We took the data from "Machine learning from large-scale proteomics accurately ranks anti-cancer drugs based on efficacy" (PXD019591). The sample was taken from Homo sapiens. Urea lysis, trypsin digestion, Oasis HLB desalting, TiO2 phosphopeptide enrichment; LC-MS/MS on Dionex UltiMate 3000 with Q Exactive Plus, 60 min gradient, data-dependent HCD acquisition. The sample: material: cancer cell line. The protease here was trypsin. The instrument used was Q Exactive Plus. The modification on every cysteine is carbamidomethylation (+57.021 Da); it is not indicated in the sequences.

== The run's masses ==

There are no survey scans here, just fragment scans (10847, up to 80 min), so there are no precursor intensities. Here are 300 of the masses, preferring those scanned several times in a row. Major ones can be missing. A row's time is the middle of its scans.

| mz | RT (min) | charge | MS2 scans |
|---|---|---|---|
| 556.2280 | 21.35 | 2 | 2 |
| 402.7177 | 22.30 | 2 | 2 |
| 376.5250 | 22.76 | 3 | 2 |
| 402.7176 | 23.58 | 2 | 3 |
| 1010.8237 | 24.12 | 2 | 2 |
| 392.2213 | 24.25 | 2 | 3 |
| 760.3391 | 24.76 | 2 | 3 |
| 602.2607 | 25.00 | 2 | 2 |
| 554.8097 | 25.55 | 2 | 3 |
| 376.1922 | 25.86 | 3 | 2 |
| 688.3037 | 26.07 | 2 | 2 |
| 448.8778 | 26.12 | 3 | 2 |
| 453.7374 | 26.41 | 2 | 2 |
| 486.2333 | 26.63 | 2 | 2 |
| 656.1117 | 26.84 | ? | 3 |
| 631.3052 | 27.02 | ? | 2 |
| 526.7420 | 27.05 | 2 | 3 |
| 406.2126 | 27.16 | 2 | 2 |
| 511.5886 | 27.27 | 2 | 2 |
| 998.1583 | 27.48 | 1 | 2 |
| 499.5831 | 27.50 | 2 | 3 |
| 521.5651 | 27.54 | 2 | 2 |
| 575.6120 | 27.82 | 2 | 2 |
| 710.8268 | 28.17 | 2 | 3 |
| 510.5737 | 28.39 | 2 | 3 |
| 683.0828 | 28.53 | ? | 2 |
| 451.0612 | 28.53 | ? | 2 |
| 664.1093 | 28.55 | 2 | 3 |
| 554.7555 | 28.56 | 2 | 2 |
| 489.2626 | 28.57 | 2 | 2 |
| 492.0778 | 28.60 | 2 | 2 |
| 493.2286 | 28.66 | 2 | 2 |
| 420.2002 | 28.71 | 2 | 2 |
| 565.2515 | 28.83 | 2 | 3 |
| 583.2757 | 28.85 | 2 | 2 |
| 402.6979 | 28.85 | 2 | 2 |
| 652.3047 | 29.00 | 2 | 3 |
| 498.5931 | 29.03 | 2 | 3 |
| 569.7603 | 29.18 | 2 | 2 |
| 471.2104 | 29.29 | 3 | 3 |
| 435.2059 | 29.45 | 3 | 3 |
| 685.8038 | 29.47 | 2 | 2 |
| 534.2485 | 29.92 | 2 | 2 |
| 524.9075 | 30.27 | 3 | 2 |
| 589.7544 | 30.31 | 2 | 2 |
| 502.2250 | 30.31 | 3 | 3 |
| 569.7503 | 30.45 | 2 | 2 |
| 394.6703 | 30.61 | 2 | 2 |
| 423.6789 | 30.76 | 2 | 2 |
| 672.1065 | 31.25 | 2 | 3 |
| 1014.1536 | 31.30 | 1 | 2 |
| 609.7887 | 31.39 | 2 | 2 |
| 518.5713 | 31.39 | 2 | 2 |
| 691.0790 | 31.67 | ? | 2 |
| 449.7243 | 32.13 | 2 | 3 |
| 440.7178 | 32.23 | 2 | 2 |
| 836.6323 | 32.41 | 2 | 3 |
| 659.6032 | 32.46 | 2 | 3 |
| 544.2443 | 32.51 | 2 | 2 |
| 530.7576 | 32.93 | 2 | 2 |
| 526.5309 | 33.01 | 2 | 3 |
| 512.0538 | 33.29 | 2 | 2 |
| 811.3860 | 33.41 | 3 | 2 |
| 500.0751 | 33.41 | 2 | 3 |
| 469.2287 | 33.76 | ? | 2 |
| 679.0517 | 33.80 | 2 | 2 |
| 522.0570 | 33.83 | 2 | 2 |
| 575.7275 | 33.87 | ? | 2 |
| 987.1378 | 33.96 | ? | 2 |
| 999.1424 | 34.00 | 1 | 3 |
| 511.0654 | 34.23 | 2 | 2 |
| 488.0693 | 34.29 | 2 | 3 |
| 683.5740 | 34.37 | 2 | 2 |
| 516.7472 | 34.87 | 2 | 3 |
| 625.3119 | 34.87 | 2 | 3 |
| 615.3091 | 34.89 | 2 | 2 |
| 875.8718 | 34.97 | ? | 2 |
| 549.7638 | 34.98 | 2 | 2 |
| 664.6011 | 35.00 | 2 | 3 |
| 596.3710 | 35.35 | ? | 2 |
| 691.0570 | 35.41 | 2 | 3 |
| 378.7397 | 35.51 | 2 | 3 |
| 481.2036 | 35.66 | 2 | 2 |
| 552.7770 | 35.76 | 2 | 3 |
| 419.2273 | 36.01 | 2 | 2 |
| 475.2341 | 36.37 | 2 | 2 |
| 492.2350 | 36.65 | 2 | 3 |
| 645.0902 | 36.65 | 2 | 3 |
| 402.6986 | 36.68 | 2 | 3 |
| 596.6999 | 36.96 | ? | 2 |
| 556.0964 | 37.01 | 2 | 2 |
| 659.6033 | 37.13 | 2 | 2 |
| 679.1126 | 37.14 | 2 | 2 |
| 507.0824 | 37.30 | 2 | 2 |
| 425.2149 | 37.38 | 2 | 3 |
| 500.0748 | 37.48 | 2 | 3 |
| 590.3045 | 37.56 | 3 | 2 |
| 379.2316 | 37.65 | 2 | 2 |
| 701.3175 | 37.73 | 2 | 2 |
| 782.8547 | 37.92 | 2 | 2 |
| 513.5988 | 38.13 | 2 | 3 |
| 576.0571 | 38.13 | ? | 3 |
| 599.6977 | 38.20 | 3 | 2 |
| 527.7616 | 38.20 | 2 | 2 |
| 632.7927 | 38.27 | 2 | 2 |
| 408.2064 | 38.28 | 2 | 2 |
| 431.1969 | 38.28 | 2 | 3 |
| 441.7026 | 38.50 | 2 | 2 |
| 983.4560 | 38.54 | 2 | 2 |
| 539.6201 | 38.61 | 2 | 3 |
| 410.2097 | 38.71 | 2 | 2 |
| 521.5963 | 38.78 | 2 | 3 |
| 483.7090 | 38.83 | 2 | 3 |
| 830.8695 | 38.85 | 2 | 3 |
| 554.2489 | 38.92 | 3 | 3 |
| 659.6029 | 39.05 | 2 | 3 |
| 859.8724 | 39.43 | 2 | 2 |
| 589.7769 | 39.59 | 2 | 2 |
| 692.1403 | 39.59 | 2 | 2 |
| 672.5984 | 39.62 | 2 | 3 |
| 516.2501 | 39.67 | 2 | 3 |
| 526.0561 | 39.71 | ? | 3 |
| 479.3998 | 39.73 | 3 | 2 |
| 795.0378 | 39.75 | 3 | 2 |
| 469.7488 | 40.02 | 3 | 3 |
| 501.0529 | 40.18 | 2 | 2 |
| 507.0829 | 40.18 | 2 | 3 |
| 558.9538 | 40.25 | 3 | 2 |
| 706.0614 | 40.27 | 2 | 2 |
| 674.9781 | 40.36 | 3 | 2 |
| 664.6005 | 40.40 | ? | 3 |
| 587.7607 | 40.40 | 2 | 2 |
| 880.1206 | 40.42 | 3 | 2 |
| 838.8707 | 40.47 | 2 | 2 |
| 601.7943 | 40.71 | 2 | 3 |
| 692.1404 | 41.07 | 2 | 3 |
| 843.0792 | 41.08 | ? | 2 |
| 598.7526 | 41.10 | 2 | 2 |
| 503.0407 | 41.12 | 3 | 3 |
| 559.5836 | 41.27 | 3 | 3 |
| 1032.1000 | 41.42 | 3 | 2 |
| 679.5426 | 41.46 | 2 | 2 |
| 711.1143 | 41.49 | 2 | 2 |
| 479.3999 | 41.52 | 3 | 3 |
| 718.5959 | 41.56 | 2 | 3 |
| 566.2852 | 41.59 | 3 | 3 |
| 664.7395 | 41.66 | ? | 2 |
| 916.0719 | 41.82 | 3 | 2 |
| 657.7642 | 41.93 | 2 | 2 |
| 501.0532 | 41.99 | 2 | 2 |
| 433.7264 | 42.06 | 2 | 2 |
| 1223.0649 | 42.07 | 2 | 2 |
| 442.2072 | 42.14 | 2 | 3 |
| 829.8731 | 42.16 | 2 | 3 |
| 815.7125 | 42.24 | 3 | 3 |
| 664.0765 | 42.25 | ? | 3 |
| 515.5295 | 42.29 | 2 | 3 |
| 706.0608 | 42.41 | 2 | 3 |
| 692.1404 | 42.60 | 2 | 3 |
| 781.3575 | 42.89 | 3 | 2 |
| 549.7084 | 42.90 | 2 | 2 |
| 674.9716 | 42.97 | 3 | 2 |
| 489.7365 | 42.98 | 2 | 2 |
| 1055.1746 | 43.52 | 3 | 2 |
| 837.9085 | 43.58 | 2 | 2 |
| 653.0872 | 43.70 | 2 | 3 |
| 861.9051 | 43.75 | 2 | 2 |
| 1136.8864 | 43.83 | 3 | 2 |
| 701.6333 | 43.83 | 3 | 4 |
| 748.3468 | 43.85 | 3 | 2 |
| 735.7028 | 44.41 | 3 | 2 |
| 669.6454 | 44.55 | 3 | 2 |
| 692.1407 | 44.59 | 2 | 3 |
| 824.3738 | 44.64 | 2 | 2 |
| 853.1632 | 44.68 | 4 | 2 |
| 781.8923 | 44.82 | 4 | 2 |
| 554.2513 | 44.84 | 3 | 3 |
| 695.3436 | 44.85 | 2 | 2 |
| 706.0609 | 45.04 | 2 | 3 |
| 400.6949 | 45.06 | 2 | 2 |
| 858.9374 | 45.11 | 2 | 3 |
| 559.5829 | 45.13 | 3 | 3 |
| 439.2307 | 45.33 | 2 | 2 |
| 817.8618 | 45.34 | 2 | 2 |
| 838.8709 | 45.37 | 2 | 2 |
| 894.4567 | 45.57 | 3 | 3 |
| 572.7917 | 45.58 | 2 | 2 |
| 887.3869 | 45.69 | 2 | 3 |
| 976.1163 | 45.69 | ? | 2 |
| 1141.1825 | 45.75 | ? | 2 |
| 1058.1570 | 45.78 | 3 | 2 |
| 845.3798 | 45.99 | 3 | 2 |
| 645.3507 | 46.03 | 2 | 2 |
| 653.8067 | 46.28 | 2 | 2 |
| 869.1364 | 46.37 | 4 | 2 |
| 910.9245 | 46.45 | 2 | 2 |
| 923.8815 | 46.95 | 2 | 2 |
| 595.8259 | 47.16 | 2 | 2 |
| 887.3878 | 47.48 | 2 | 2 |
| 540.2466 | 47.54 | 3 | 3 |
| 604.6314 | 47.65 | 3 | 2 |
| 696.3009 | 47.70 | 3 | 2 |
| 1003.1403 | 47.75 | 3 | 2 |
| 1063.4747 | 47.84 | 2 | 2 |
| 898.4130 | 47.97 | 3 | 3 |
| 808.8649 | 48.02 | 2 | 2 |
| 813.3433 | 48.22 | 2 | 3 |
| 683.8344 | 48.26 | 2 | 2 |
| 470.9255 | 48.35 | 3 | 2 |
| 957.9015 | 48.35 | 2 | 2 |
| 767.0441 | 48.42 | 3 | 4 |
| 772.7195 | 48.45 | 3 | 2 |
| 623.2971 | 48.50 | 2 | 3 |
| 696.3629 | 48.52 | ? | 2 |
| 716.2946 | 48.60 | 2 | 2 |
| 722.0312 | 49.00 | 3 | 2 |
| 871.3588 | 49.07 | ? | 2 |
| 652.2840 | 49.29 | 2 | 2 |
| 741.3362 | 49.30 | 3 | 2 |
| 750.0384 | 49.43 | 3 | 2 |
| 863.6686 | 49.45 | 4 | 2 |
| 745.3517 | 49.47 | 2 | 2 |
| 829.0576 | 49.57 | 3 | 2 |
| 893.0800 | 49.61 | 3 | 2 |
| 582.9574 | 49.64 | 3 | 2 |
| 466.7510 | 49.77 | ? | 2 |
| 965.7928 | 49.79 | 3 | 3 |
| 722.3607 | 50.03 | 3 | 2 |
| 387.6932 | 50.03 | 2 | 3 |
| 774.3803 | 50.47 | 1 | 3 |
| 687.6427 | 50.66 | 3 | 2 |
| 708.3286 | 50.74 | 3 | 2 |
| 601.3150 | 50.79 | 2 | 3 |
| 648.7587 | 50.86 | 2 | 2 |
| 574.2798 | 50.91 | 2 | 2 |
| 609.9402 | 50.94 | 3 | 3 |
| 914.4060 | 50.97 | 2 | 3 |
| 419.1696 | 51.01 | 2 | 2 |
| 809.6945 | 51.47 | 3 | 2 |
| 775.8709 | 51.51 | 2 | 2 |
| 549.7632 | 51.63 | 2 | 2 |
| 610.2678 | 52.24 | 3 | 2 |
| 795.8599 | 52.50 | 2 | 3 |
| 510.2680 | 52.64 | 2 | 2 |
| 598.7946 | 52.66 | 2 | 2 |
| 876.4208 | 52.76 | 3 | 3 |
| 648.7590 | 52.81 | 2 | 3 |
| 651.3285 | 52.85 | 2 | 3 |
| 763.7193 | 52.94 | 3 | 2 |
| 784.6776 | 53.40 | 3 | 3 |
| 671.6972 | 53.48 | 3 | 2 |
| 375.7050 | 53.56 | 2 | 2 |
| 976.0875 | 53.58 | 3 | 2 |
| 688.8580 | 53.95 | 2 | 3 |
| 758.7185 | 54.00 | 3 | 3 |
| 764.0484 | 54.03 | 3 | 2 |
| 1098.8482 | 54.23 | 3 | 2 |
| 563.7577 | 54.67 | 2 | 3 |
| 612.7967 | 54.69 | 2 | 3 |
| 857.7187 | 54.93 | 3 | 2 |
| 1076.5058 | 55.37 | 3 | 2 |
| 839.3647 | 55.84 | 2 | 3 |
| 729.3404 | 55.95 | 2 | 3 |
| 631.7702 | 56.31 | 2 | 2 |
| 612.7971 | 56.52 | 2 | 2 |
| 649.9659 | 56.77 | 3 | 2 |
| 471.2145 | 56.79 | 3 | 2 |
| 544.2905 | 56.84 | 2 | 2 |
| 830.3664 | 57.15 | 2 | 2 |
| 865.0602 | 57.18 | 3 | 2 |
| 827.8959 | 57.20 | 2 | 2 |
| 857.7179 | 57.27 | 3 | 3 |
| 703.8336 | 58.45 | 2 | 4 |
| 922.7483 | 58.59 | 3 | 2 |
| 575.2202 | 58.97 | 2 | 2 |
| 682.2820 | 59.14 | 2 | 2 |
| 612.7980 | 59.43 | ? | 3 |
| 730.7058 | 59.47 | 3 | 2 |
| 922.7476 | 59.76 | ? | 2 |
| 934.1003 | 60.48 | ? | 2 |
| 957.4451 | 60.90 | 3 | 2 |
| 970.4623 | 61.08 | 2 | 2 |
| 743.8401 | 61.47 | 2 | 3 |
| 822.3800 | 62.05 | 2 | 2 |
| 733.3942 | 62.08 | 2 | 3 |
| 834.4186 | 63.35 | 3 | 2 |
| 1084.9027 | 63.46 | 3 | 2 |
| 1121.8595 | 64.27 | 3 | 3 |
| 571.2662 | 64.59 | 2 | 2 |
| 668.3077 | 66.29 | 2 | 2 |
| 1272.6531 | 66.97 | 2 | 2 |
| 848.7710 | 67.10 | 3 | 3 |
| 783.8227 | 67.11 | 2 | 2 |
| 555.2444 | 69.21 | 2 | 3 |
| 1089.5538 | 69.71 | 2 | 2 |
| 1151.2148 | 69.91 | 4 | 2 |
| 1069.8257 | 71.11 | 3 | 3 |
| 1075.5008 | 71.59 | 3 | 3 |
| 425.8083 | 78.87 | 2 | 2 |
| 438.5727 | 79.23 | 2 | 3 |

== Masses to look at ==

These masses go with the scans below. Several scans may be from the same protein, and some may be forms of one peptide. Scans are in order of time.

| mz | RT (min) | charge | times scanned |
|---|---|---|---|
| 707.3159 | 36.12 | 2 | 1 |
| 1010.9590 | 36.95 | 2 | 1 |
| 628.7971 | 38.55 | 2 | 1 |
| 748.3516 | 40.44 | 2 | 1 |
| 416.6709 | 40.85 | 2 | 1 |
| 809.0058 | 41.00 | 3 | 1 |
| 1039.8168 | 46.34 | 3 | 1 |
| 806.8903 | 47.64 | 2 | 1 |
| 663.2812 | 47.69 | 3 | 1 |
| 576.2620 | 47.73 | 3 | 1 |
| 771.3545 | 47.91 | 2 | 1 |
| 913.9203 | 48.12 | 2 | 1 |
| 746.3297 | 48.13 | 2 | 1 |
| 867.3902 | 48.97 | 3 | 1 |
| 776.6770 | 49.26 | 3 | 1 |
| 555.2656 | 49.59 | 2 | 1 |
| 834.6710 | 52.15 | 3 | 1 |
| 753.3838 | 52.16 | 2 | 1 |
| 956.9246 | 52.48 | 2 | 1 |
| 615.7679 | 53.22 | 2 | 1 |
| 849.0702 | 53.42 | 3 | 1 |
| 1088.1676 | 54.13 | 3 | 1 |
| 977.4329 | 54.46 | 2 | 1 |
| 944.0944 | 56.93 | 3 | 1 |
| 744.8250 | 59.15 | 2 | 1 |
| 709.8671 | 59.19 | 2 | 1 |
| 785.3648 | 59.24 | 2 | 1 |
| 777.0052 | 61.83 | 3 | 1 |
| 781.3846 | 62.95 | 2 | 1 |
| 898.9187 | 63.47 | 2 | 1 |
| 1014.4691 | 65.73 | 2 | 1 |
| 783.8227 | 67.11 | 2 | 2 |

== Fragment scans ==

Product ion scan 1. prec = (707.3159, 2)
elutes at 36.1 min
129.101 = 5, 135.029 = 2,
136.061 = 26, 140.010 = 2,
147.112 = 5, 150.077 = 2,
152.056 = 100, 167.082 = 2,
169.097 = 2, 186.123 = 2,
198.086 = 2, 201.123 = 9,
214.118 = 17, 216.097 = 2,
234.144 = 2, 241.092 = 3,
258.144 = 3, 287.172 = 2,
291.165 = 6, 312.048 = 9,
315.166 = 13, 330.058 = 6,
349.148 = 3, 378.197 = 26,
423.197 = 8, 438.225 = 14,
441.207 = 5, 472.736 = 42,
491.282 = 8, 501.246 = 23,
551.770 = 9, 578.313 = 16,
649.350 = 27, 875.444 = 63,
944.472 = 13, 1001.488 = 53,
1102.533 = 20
Assigned peaks:
147.112 y1 +K
234.144 y2 +S
291.165 y3 +G
378.197 y4 +S
491.282 y5 +I
578.313 y6 +S
649.350 y7 +A
875.444 y9 +PE
438.225 y9²⁺
214.118 b3 +GGV
315.166 b4 +T
129.101 y1-H2O
944.472 y10-H3PO4
472.736 y10-H3PO4²⁺
1001.488 y11-H3PO4
501.246 y11-H3PO4²⁺
1102.533 y12-H3PO4
551.770 y12-H3PO4²⁺
441.207 b6-H3PO4
186.123 a3
287.172 a4
201.123 VT internal
258.144 GVT internal
Ranked matches:
- GGVTGS[+79.9663]PEASISGSK: 0.99
Source protein: Neuroblast differentiation-associated protein AHNAK (AHNAK, Q09666)

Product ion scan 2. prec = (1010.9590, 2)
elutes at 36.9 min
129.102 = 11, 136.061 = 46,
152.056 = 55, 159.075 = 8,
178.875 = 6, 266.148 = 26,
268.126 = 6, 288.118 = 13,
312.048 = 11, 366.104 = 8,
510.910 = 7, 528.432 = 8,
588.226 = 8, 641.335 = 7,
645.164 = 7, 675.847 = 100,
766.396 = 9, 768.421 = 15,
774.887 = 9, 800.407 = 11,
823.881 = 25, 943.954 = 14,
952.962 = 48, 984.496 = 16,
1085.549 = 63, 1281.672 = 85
Assigned peaks:
768.421 y7
984.496 y9 +SE
1085.549 y10 +T
1281.672 y12 +PV
641.335 y12²⁺
823.881 y15²⁺ +PTS[+79.9663]
159.075 b2 +SA
288.118 b3 +E
129.102 y1-H2O
675.847 y13-H3PO4²⁺
774.887 y15-H3PO4²⁺
366.104 PTS[+79.9663] internal
Ranked matches:
- SAESPTS[+79.9663]PVTSETGSTFKK: 0.85
Source protein: A-kinase anchor protein 12 (AKAP12, Q02952)

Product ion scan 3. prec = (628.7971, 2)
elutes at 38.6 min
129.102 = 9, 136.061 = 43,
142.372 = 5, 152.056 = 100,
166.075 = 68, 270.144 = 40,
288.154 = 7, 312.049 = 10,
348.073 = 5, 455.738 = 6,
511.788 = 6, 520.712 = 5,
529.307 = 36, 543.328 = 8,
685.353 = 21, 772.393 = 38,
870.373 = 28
Assigned peaks:
529.307 y5
870.373 y8 +SSS[+79.9663]
288.154 b3 +SSL
685.353 y7-H3PO4
772.393 y8-H3PO4
270.144 b3-H2O
Ranked matches:
- SSLVSSS[+79.9663]PASVR: 0.55
- SSLVSS[+79.9663]SPASVR: 0.25
- SSLVS[+79.9663]SSPASVR: 0.05
Source protein: Lebercilin (LCA5, Q86VQ0)

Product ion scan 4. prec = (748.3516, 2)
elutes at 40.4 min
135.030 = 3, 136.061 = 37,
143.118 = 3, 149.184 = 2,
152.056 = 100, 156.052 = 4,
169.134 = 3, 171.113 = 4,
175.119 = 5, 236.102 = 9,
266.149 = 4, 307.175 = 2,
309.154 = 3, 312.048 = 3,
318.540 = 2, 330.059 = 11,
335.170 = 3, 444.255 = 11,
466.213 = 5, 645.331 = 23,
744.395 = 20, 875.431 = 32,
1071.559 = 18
Assigned peaks:
175.119 y1 +R
444.255 y4 +PAT
645.331 y6 +SN
744.395 y7 +V
875.431 y8 +M
1071.559 y10 +PV
171.113 b2 +VA
143.118 a2
Ranked matches:
- VASS[+79.9663]PVMVSNPATR: 0.80
- VAS[+79.9663]SPVMVSNPATR: 0.15
Source protein: Host cell factor 1 (HCFC1, P51610)

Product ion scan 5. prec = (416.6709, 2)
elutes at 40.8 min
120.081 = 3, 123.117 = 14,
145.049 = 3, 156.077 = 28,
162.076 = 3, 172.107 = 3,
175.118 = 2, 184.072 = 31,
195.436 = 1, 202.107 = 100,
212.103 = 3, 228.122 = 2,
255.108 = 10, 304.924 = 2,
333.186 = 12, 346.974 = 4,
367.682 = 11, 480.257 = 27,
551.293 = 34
Assigned peaks:
175.118 y1 +R
333.186 y3 +SA
367.682 p-H3PO4²⁺
120.081 imm. F
Ranked matches:
- GFS[+79.9663]QSAR: 0.85
Source protein: Zinc finger protein 227 (ZNF227, Q86WZ6)

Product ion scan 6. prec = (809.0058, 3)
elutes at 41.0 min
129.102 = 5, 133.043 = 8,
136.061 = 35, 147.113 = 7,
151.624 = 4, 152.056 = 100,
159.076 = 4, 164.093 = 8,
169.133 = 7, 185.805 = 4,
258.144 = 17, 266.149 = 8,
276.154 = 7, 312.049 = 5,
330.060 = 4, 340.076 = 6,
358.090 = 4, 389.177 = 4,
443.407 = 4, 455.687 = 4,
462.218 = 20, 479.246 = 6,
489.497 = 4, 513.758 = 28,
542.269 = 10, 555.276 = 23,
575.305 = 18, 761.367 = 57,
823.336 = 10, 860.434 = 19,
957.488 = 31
Assigned peaks:
147.113 y1 +K
276.154 y2 +E
462.218 y4 +GE
575.305 y5 +I
761.367 y7 +GE
860.434 y8 +V
957.488 y9 +P
479.246 y9²⁺
129.102 y1-H2O
258.144 y2-H2O
513.758 y10-H3PO4²⁺
823.336 b7-H2O
159.076 GT internal
133.043 imm. C(cam)
Ranked matches:
- EMEHNTVCAAGTS[+79.9663]PVGEIGEEK: 0.85
Source protein: Protein SON (SON, P18583)

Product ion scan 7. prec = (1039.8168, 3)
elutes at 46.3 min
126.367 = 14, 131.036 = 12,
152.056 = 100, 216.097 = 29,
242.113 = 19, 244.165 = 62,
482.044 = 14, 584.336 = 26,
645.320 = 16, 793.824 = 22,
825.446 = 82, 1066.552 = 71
Assigned peaks:
244.165 y2 +PK
584.336 y6
825.446 y9 +PGS
1066.552 y12 +PGS
216.097 b2 +TN
645.320 b6
242.113 PGS internal
Ranked matches:
- TNLTSQSSTTNLPGSPGSPGS[+79.9663]PGSPGSPGSVPK: 0.20
- TNLTSQSSTTNLPGSPGS[+79.9663]PGSPGSPGSPGSVPK: 0.15
- TNLTSQSSTTNLPGS[+79.9663]PGSPGSPGSPGSPGSVPK: 0.10
Source protein: Serine/threonine-protein phosphatase 4 regulatory subunit 3A (PPP4R3A, Q6IN85), if the peptide is right

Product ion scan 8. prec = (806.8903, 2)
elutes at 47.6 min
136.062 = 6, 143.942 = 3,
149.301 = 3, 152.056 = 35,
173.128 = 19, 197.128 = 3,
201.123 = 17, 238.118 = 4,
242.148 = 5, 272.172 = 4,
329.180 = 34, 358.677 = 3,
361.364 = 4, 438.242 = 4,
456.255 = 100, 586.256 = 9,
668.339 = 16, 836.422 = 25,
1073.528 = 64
Assigned peaks:
272.172 y2 +PR
456.255 y4 +PS
668.339 y6 +PD
836.422 y8 +PA
586.256 y11²⁺ +PAS[+79.9663]
201.123 b2 +SL
329.180 b3 +Q
438.242 y4-H2O
1073.528 y11-H3PO4
173.128 a2
242.148 LQ internal
Ranked matches:
- SLQLPAS[+79.9663]PAPDPSPR: 0.99
Source protein: Pleckstrin homology domain-containing family A member 6 (PLEKHA6, Q9Y2H5)

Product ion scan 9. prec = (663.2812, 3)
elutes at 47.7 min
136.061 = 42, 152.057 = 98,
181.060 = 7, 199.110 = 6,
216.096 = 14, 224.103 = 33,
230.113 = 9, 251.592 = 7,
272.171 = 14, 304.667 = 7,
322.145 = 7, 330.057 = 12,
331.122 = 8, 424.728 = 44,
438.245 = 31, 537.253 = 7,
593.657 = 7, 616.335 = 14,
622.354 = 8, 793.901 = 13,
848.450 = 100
Assigned peaks:
622.354 y5
848.450 y7 +PE
424.728 y7²⁺
216.096 b2 +SQ
331.122 b3 +D
Ranked matches:
- SQDADS[+79.9663]PGSSGAPENLTFK: 0.40
- SQDADSPGSS[+79.9663]GAPENLTFK: 0.10
- SQDADSPGS[+79.9663]SGAPENLTFK: 0.10
Source protein: Afadin (AFDN, P55196), if the peptide is right

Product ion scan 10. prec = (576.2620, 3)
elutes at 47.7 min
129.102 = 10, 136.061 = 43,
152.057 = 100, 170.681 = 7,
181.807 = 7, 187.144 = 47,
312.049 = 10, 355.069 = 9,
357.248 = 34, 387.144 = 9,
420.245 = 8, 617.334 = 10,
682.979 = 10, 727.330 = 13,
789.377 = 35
Assigned peaks:
357.248 y3 +PLK
617.334 y5 +ME
789.377 y7 +GD
129.102 y1-H2O
727.330 b7-H3PO4
187.144 a2
Ranked matches:
- TLDRS[+79.9663]GDLGDMEPLK: 0.50
- T[+79.9663]LDRSGDLGDMEPLK: 0.40
Source protein: Catenin delta-1 (CTNND1, O60716)

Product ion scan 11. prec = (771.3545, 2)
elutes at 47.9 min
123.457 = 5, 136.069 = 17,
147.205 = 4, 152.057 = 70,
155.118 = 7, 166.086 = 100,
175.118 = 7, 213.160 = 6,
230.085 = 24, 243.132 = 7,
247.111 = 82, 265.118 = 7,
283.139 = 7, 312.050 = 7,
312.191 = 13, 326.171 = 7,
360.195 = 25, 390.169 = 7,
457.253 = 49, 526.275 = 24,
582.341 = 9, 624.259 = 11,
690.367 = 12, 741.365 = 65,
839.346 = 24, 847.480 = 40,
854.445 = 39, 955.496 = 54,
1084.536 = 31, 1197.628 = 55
Assigned peaks:
175.118 y1 +R
457.253 y4 +PQG
624.259 y5 +S[+79.9663]
839.346 y7 +SQ
247.111 b2 +VM[+15.9949]
360.195 b3 +L
526.275 y5-H3PO4
741.365 y7-H3PO4
854.445 y8-H3PO4
955.496 y9-H3PO4
1197.628 y11-H3PO4
1084.536 b10-H3PO4
243.132 LE internal
283.139 PQG internal
390.169 M[+15.9949]LE internal
Ranked matches:
- VM[+15.9949]LETLSQS[+79.9663]PQGR: 0.98
Source protein: Poly(rC)-binding protein 1 (PCBP1, Q15365)

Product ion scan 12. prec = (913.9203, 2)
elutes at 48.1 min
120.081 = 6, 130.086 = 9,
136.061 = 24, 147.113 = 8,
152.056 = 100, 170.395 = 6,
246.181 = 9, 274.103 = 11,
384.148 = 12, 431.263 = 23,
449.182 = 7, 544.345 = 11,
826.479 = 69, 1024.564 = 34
Assigned peaks:
147.113 y1 +K
246.181 y2 +V
431.263 y5 +GGA
544.345 y6 +I
826.479 y9 +PGQ
274.103 b3 +SAD
130.086 y1-NH3
384.148 b5-H2O
120.081 imm. F
Ranked matches:
- SADAGSFS[+79.9663]PTPGQIGGAVK: 0.70
- SADAGS[+79.9663]FSPTPGQIGGAVK: 0.15
Source protein: Phosphatidylinositol 4-phosphate 3-kinase C2 domain-containing subunit alpha (PIK3C2A, O00443)

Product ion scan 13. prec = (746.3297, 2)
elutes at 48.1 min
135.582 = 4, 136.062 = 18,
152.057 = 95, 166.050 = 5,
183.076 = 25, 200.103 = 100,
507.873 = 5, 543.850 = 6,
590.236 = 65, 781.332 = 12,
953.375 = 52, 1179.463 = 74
Assigned peaks:
781.332 y5
953.375 y7 +GD
1179.463 y9 +PE
590.236 y9²⁺
200.103 b2 +AQ
183.076 b2-NH3
Ranked matches:
- AQIPEGDYLSY[+79.9663]R: 0.45
- AQIPEGDY[+79.9663]LSYR: 0.40
Source protein: Erbin (ERBIN, Q96RT1)

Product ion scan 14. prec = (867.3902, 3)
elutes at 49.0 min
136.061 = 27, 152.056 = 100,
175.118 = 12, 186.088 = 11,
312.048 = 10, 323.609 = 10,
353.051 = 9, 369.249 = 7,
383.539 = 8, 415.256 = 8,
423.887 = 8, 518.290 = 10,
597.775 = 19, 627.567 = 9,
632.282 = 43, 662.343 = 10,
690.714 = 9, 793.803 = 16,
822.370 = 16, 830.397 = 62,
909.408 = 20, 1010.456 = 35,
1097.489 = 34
Assigned peaks:
175.118 y1 +R
518.290 y4 +LTE
662.343 y6 +GS
822.370 y7 +C
909.408 y8 +S
1010.456 y9 +T
1097.489 y10 +S
597.775 y11²⁺ +P
632.282 y12-H3PO4²⁺
830.397 y16-H3PO4²⁺
186.088 GQ internal
Ranked matches:
- LTGQQGEEPSLVS[+79.9663]PSTSCGSLTER: 0.85
Source protein: A-kinase anchor protein 9 (AKAP9, Q99996)

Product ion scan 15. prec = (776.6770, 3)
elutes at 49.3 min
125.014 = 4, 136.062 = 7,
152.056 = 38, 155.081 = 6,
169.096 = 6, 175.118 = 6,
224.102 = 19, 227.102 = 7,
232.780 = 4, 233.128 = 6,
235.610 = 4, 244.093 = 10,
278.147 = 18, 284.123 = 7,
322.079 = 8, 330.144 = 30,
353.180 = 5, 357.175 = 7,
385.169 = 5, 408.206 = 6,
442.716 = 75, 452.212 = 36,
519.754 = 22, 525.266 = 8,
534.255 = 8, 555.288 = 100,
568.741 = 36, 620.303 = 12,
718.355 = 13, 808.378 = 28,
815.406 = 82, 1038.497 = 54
Assigned peaks:
175.118 y1 +R
555.288 y5
278.147 y5²⁺
718.355 y6 +Y
815.406 y7 +P
408.206 y7²⁺
568.741 y10²⁺ +PGS[+79.9663]
244.093 b3 +AN[+0.9840]G
357.175 b4 +L
525.266 b6 +PA
808.378 b9 +GPE
442.716 y8-H3PO4²⁺
1038.497 y10-H3PO4
519.754 y10-H3PO4²⁺
155.081 GP internal
169.096 PA internal
227.102 PE internal
284.123 GPE internal
322.079 PGS[+79.9663] internal
385.169 EPAS internal
452.212 PAGPE internal
Ranked matches:
- AN[+0.9840]GLPAGPEPASEPGS[+79.9663]PYPEGPR: 0.90
Source protein: Pleckstrin homology domain-containing family A member 6 (PLEKHA6, Q9Y2H5)

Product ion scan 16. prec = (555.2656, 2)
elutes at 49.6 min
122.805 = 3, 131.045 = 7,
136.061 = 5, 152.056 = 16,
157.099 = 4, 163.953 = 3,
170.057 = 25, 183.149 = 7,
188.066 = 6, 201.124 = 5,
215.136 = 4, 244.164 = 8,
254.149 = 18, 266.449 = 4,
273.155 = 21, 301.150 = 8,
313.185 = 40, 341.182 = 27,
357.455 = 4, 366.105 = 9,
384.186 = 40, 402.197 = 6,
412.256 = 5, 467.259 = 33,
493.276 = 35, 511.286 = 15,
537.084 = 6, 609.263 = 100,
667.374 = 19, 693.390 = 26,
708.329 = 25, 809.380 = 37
Assigned peaks: nothing assigned
Ranked matches: unidentified

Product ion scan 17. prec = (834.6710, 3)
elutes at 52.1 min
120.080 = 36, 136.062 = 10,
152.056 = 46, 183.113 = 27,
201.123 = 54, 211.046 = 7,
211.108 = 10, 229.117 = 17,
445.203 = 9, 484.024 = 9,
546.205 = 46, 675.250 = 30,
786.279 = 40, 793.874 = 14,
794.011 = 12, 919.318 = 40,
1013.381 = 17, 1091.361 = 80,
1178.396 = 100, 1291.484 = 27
Assigned peaks:
546.205 y3 +Y[+79.9663]QR
675.250 y4 +E
919.318 y6 +DE
1091.361 y8 +GD
1178.396 y9 +S
1291.484 y10 +L
229.117 b2 +EV
1013.381 b9
786.279 y5-H2O
211.108 b2-H2O
445.203 b4-H2O
201.123 a2
120.080 imm. F
Ranked matches:
- EVFSSCSSEVVLSGDDEEY[+79.9663]QR: 0.90
Source protein: Neuroblast differentiation-associated protein AHNAK (AHNAK, Q09666)

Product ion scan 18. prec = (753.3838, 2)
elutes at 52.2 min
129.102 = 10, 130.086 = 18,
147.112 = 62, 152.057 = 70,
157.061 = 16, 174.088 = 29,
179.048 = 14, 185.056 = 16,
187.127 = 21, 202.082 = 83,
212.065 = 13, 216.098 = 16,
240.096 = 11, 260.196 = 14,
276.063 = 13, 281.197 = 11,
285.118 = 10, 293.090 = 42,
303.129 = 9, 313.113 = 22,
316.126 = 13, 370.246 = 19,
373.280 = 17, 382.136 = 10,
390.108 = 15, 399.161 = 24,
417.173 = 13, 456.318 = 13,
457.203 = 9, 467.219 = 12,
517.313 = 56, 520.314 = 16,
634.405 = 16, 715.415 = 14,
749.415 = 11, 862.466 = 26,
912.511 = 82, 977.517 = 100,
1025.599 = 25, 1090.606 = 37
Assigned peaks: nothing assigned
Ranked matches: no confident match

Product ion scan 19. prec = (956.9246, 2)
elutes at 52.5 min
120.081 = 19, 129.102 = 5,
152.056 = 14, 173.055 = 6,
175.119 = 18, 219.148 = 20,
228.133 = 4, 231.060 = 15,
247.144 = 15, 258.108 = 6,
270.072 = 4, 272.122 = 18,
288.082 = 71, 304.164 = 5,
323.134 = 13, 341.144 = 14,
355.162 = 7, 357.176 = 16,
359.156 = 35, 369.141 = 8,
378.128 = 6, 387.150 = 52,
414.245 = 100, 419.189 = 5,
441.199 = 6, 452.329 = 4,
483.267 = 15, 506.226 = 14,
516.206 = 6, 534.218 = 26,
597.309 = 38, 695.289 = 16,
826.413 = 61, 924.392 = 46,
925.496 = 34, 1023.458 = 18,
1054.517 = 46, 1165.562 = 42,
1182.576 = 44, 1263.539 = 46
Assigned peaks:
175.119 y1 +R
414.245 y4 +PAA
695.289 y6 +NS[+79.9663]
924.392 y8 +TQ
1023.458 y9 +V
231.060 b2 +DD
288.082 b3 +G
387.150 b4 +V
534.218 b5 +F
483.267 y5-H3PO4
597.309 y6-H3PO4
826.413 y8-H3PO4
1054.517 y10-H3PO4
1182.576 y11-H3PO4
1263.539 y11-NH3
270.072 b3-H2O
369.141 b4-H2O
516.206 b5-H2O
359.156 a4
506.226 a5
173.055 DG internal
219.148 VF-CO internal
228.133 VQ internal
247.144 VF internal
258.108 QE internal
272.122 DGV internal
304.164 GVF internal
357.176 VQE internal
419.189 DGVF internal
120.081 imm. F
Ranked matches:
- DDGVFVQEVTQNS[+79.9663]PAAR: 0.99
Source protein: Neuroblast differentiation-associated protein AHNAK (AHNAK, Q09666)

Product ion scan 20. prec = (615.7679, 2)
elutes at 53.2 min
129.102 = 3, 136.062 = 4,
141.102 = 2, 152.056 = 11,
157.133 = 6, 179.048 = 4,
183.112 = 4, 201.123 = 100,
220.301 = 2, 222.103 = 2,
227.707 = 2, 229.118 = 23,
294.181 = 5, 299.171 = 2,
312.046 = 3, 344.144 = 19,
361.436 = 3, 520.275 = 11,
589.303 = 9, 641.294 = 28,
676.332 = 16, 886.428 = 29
Assigned peaks:
294.181 y2 +FK
520.275 y4 +PE
229.118 b2 +DI
344.144 b3 +D
129.102 y1-H2O
589.303 y5-H3PO4
676.332 y6-H3PO4
201.123 a2
Ranked matches:
- DIDISS[+79.9663]PEFK: 0.95
Source protein: Neuroblast differentiation-associated protein AHNAK (AHNAK, Q09666)

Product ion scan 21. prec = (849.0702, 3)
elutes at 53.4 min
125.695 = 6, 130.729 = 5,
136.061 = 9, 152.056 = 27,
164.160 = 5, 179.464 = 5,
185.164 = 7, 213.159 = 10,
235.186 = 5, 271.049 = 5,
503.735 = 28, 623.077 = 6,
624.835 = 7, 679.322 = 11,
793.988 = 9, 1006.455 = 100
Assigned peaks:
679.322 y6
1006.455 y9 +PTE
503.735 y9²⁺
213.159 b2 +VL
185.164 a2
Ranked matches:
- VLAPASTLQSSY[+79.9663]QIPTENSMTAR: 0.15
- VLAPASTLQSS[+79.9663]YQIPTENSMTAR: 0.10
- VLAPASTLQS[+79.9663]SYQIPTENSMTAR: 0.10
- VLAPAS[+79.9663]TLQSSYQIPTENSMTAR: 0.10
Source protein: Desmoglein-2 (DSG2, Q14126), if the peptide is right

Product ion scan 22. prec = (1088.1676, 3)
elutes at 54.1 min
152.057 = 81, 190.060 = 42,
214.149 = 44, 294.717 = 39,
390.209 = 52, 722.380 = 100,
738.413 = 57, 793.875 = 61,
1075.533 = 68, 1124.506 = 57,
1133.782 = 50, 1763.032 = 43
Assigned peaks: nothing assigned
Ranked matches: no peptide assigned

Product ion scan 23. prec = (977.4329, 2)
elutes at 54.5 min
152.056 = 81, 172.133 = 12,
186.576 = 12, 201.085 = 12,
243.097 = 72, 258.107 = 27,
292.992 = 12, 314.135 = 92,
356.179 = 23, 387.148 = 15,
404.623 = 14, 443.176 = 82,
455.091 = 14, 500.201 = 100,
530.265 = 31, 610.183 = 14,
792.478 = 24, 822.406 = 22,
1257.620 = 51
Assigned peaks:
822.406 y8
243.097 b2 +[+42.0106]-AE
314.135 b3 +A
443.176 b4 +E
500.201 b5 +G
530.265 y11-H3PO4²⁺
1257.620 y13-H3PO4
201.085 EA internal
258.107 AEG internal
387.148 EAEG internal
Ranked matches:
- [+42.0106]-AEAEGVPTT[+79.9663]PGPASGSTFR: 0.80
- [+42.0106]-AEAEGVPT[+79.9663]TPGPASGSTFR: 0.10
Source protein: Reticulophagy regulator 3 (RETREG3, Q86VR2)

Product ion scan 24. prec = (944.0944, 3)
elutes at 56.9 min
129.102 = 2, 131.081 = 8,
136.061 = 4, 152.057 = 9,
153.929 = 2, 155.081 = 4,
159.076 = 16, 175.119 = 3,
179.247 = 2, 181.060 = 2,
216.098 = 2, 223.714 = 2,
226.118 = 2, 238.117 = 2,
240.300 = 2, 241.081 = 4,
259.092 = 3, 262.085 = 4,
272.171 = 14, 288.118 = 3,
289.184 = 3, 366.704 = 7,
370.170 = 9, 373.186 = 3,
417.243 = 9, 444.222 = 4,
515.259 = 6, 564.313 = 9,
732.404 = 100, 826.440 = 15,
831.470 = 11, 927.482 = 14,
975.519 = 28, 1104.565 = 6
Assigned peaks: nothing assigned
Ranked matches: not identified

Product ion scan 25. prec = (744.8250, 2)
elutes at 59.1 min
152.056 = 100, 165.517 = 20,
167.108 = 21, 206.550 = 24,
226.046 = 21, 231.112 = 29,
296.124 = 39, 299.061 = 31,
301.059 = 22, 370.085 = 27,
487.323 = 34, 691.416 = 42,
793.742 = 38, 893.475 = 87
Assigned peaks:
487.323 y4
691.416 y6 +FG
893.475 y8 +SD
370.085 b3 +MAS[+79.9663]
Ranked matches:
- MAS[+79.9663]PESDFGINLK: 0.80
Source protein: Neuroblast differentiation-associated protein AHNAK (AHNAK, Q09666), if the peptide is right

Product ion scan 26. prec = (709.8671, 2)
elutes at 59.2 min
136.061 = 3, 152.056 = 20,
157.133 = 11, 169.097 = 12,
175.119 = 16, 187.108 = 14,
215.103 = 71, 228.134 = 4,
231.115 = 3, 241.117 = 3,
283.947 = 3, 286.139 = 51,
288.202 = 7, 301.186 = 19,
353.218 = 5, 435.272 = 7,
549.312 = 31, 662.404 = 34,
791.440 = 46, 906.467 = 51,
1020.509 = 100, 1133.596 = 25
Assigned peaks:
175.119 y1 +R
288.202 y2 +L
435.272 y3 +F
549.312 y4 +N
662.404 y5 +I
791.440 y6 +E
906.467 y7 +D
1020.509 y8 +N
1133.596 y9 +L
215.103 b2 +VD
286.139 b3 +A
187.108 a2
228.134 LN internal
Ranked matches:
- VDALNDEINFLR: 0.99
Source protein: Keratin, type II cytoskeletal 7 (KRT7, P08729) (or a close relative)

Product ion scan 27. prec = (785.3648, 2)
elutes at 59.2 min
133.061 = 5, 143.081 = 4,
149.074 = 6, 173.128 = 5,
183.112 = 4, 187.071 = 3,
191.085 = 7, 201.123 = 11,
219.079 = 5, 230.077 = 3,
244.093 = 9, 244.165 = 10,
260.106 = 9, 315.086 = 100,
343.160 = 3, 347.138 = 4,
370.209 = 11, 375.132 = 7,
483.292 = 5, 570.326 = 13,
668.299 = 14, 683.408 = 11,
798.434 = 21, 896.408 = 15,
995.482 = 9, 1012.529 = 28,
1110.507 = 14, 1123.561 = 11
Assigned peaks:
244.165 y2 +PK
668.299 y6
896.408 y8 +DL
995.482 y9 +V
1110.507 y10 +D
201.123 b2 +IS
370.209 y4-H3PO4
483.292 y5-H3PO4
570.326 y6-H3PO4
683.408 y7-H3PO4
798.434 y8-H3PO4
1012.529 y10-H3PO4
183.112 b2-H2O
173.128 a2
191.085 SM-CO internal
219.079 SM internal
244.093 QD internal
260.106 MQ internal
343.160 QDV internal
347.138 SMQ internal
375.132 MQD internal
Ranked matches:
- ISMQDVDLSLGS[+79.9663]PK: 0.98
Source protein: Neuroblast differentiation-associated protein AHNAK (AHNAK, Q09666)

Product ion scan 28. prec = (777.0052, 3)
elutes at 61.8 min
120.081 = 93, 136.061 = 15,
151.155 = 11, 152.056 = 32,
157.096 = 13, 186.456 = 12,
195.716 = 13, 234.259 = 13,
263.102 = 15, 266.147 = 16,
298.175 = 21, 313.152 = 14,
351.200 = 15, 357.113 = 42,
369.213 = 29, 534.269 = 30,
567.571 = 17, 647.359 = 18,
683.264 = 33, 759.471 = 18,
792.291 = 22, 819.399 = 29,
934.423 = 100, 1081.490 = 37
Assigned peaks:
534.269 y6
647.359 y7 +L
819.399 y9 +GD
934.423 y10 +D
1081.490 y11 +F
298.175 b3 +SPL
369.213 b4 +A
351.200 b4-H2O
157.096 a2
263.102 FD internal
120.081 imm. F
Ranked matches:
- SPLAPSEGAGS[+79.9663]DVFDGDLGMGAAK: 0.50
- SPLAPS[+79.9663]EGAGSDVFDGDLGMGAAK: 0.35
- S[+79.9663]PLAPSEGAGSDVFDGDLGMGAAK: 0.05
Source protein: Receptor tyrosine-protein kinase erbB-2 (ERBB2, P04626)

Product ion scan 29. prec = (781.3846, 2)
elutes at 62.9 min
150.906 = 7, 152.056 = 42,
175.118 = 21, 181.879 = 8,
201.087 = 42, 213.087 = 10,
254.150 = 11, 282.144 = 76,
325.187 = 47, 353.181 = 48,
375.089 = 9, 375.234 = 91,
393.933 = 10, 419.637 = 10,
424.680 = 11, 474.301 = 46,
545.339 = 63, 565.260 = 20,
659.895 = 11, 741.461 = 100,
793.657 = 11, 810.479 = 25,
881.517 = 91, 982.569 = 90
Assigned peaks:
175.118 y1 +R
375.234 y3 +SL
474.301 y4 +V
545.339 y5 +A
741.461 y7 +PV
282.144 b3 +[-17.0265]-QGL
353.181 b4 +A
810.479 y8-H3PO4
881.517 y9-H3PO4
982.569 y10-H3PO4
565.260 b6-H2O
254.150 a3
325.187 a4
201.087 AE internal
Ranked matches:
- [-17.0265]-QGLAETAS[+79.9663]PVAVSLR: 0.99
Source protein: Pericentriolar material 1 protein (PCM1, Q15154)

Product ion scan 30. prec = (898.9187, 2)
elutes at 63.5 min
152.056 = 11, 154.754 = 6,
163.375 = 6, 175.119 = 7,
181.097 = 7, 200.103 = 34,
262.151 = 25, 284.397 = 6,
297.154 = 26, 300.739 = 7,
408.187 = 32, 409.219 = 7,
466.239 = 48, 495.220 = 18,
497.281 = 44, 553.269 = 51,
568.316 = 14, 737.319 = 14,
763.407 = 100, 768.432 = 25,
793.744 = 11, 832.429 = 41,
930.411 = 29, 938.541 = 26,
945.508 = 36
Assigned peaks:
175.119 y1 +R
262.151 y2 +S
409.219 y3 +F
466.239 y4 +G
553.269 y5 +S
763.407 y7 +PL
930.411 y8 +S[+79.9663]
297.154 b3 +QPA
832.429 y8-H3PO4
945.508 y9-H3PO4
408.187 b4-NH3
495.220 b5-NH3
737.319 b7-NH3
200.103 AQ internal
Ranked matches:
- QPAQSQNLS[+79.9663]PLSGFSR: 0.99
Source protein: Cingulin (CGN, Q9P2M7)

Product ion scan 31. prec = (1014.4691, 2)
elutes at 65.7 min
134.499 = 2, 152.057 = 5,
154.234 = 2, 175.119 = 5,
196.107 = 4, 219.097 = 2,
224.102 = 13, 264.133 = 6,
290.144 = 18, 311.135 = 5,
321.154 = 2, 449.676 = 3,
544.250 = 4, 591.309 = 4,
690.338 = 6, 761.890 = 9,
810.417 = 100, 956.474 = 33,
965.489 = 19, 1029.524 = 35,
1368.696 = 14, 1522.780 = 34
Assigned peaks:
175.119 y1 +R
290.144 y2 +D
690.338 y6
1029.524 y9 +PIE
1368.696 y12 +PEL
1522.780 y14 +PG
761.890 y14²⁺
810.417 y15²⁺ +P
224.102 b3-H3PO4
311.135 b4-H3PO4
965.489 p-H3PO4²⁺
591.309 PPGPEL internal
Ranked matches:
- S[+79.9663]PGSPPGPELPIETALDDR: 0.70
- SPGS[+79.9663]PPGPELPIETALDDR: 0.15
Source protein: Partitioning defective 3 homolog (PARD3, Q8TEW0)

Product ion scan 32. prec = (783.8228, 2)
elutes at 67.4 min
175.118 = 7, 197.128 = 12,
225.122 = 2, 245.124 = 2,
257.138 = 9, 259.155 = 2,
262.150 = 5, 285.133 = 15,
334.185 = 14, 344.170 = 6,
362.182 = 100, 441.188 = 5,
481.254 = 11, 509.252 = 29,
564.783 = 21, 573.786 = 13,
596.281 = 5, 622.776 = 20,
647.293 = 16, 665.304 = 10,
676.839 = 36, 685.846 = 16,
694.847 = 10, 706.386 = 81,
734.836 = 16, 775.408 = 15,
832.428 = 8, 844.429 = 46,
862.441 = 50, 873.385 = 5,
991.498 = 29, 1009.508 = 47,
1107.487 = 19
Assigned peaks:
175.118 y1 +R
262.150 y2 +S
706.386 y6
873.385 y7 +S[+79.9663]
1107.487 y9 +FS
622.776 y10²⁺ +H
245.124 y2-NH3
775.408 y7-H3PO4
862.441 y8-H3PO4
1009.508 y9-H3PO4
573.786 y10-H3PO4²⁺
225.122 b2-H3PO4
362.182 b3-H3PO4
509.252 b4-H3PO4
596.281 b5-H3PO4
734.836 p-H3PO4²⁺
197.128 PV internal
257.138 HF-CO internal
285.133 HF internal
Ranked matches:
- [+42.0106]-S[+79.9663]IHFSS[+79.9663]PVFTSR: 0.99
Source protein: Keratin, type II cytoskeletal 7 (KRT7, P08729) (or a close relative)

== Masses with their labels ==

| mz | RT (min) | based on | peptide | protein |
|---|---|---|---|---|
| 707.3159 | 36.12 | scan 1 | GGVTGS[+79.9663]PEASISGSK | AHNAK |
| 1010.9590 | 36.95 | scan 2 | SAESPTS[+79.9663]PVTSETGSTFKK | AKAP12 |
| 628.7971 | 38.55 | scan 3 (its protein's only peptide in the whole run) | SSLVSSS[+79.9663]PASVR (site uncertain) | LCA5 (rests on one peptide) |
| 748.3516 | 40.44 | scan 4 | VASS[+79.9663]PVMVSNPATR (site uncertain) | HCFC1 |
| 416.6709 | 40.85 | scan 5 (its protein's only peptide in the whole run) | GFS[+79.9663]QSAR | ZNF227 (rests on one peptide) |
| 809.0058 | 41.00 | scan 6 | EMEHNTVCAAGTS[+79.9663]PVGEIGEEK | SON |
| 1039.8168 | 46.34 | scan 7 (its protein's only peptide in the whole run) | TNLTSQSSTTNLPGSPGSPGS[+79.9663]PGSPGSPGSVPK (only a guess) | PPP4R3A, if the peptide is right (rests on one peptide) |
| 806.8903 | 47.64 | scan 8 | SLQLPAS[+79.9663]PAPDPSPR | PLEKHA6 |
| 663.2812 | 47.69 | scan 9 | SQDADS[+79.9663]PGSSGAPENLTFK (only a guess) | AFDN, if the peptide is right |
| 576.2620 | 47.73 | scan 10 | TLDRS[+79.9663]GDLGDMEPLK (site uncertain) | CTNND1 |
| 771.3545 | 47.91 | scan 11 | VM[+15.9949]LETLSQS[+79.9663]PQGR | PCBP1 |
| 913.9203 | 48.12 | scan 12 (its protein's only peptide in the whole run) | SADAGSFS[+79.9663]PTPGQIGGAVK (site uncertain) | PIK3C2A (rests on one peptide) |
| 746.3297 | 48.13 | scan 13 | AQIPEGDYLSY[+79.9663]R (site uncertain) | ERBIN |
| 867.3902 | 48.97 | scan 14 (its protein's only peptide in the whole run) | LTGQQGEEPSLVS[+79.9663]PSTSCGSLTER | AKAP9 (rests on one peptide) |
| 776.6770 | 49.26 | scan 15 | AN[+0.9840]GLPAGPEPASEPGS[+79.9663]PYPEGPR | PLEKHA6 |
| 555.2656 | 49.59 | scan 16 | no label | - |
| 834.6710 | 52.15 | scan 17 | EVFSSCSSEVVLSGDDEEY[+79.9663]QR | AHNAK |
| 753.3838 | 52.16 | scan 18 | no label | - |
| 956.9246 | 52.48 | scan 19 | DDGVFVQEVTQNS[+79.9663]PAAR | AHNAK |
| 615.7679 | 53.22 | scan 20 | DIDISS[+79.9663]PEFK | AHNAK |
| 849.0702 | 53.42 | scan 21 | VLAPASTLQSSY[+79.9663]QIPTENSMTAR (only a guess) | DSG2, if the peptide is right |
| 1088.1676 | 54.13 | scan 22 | no label | - |
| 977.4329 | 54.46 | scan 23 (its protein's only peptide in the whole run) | [+42.0106]-AEAEGVPTT[+79.9663]PGPASGSTFR (site uncertain) | RETREG3 (rests on one peptide) |
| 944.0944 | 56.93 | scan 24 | no label | - |
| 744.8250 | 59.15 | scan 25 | MAS[+79.9663]PESDFGINLK (uncertain) | AHNAK, if the peptide is right |
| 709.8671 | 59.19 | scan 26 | VDALNDEINFLR | KRT7 (or a close relative) |
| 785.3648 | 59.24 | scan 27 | ISMQDVDLSLGS[+79.9663]PK | AHNAK |
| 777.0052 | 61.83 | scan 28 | SPLAPSEGAGS[+79.9663]DVFDGDLGMGAAK (site uncertain) | ERBB2 |
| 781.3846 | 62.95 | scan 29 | [-17.0265]-QGLAETAS[+79.9663]PVAVSLR | PCM1 |
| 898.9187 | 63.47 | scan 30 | QPAQSQNLS[+79.9663]PLSGFSR | CGN |
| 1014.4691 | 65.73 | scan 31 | S[+79.9663]PGSPPGPELPIETALDDR (site uncertain) | PARD3 |
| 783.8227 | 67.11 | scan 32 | [+42.0106]-S[+79.9663]IHFSS[+79.9663]PVFTSR | KRT7 (or a close relative) |

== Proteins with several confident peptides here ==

- Scans 1, 17, 19, 20 and 27: 5 peptides of Neuroblast differentiation-associated protein AHNAK (AHNAK, Q09666). These scans cover residues 29-45, 103-123, 172-181, 500-513 and 5726-5740 of its 5890 residues. Scan 25 may belong here too.
- Scans 8 and 15: 2 peptides of Pleckstrin homology domain-containing family A member 6 (PLEKHA6, Q9Y2H5). These scans cover residues 236-258 and 842-856 of its 1048 residues.
- Scans 26 and 32: 2 peptides of Keratin, type II cytoskeletal 7 (KRT7, P08729). These scans cover residues 2-13 and 215-226 of its 469 residues.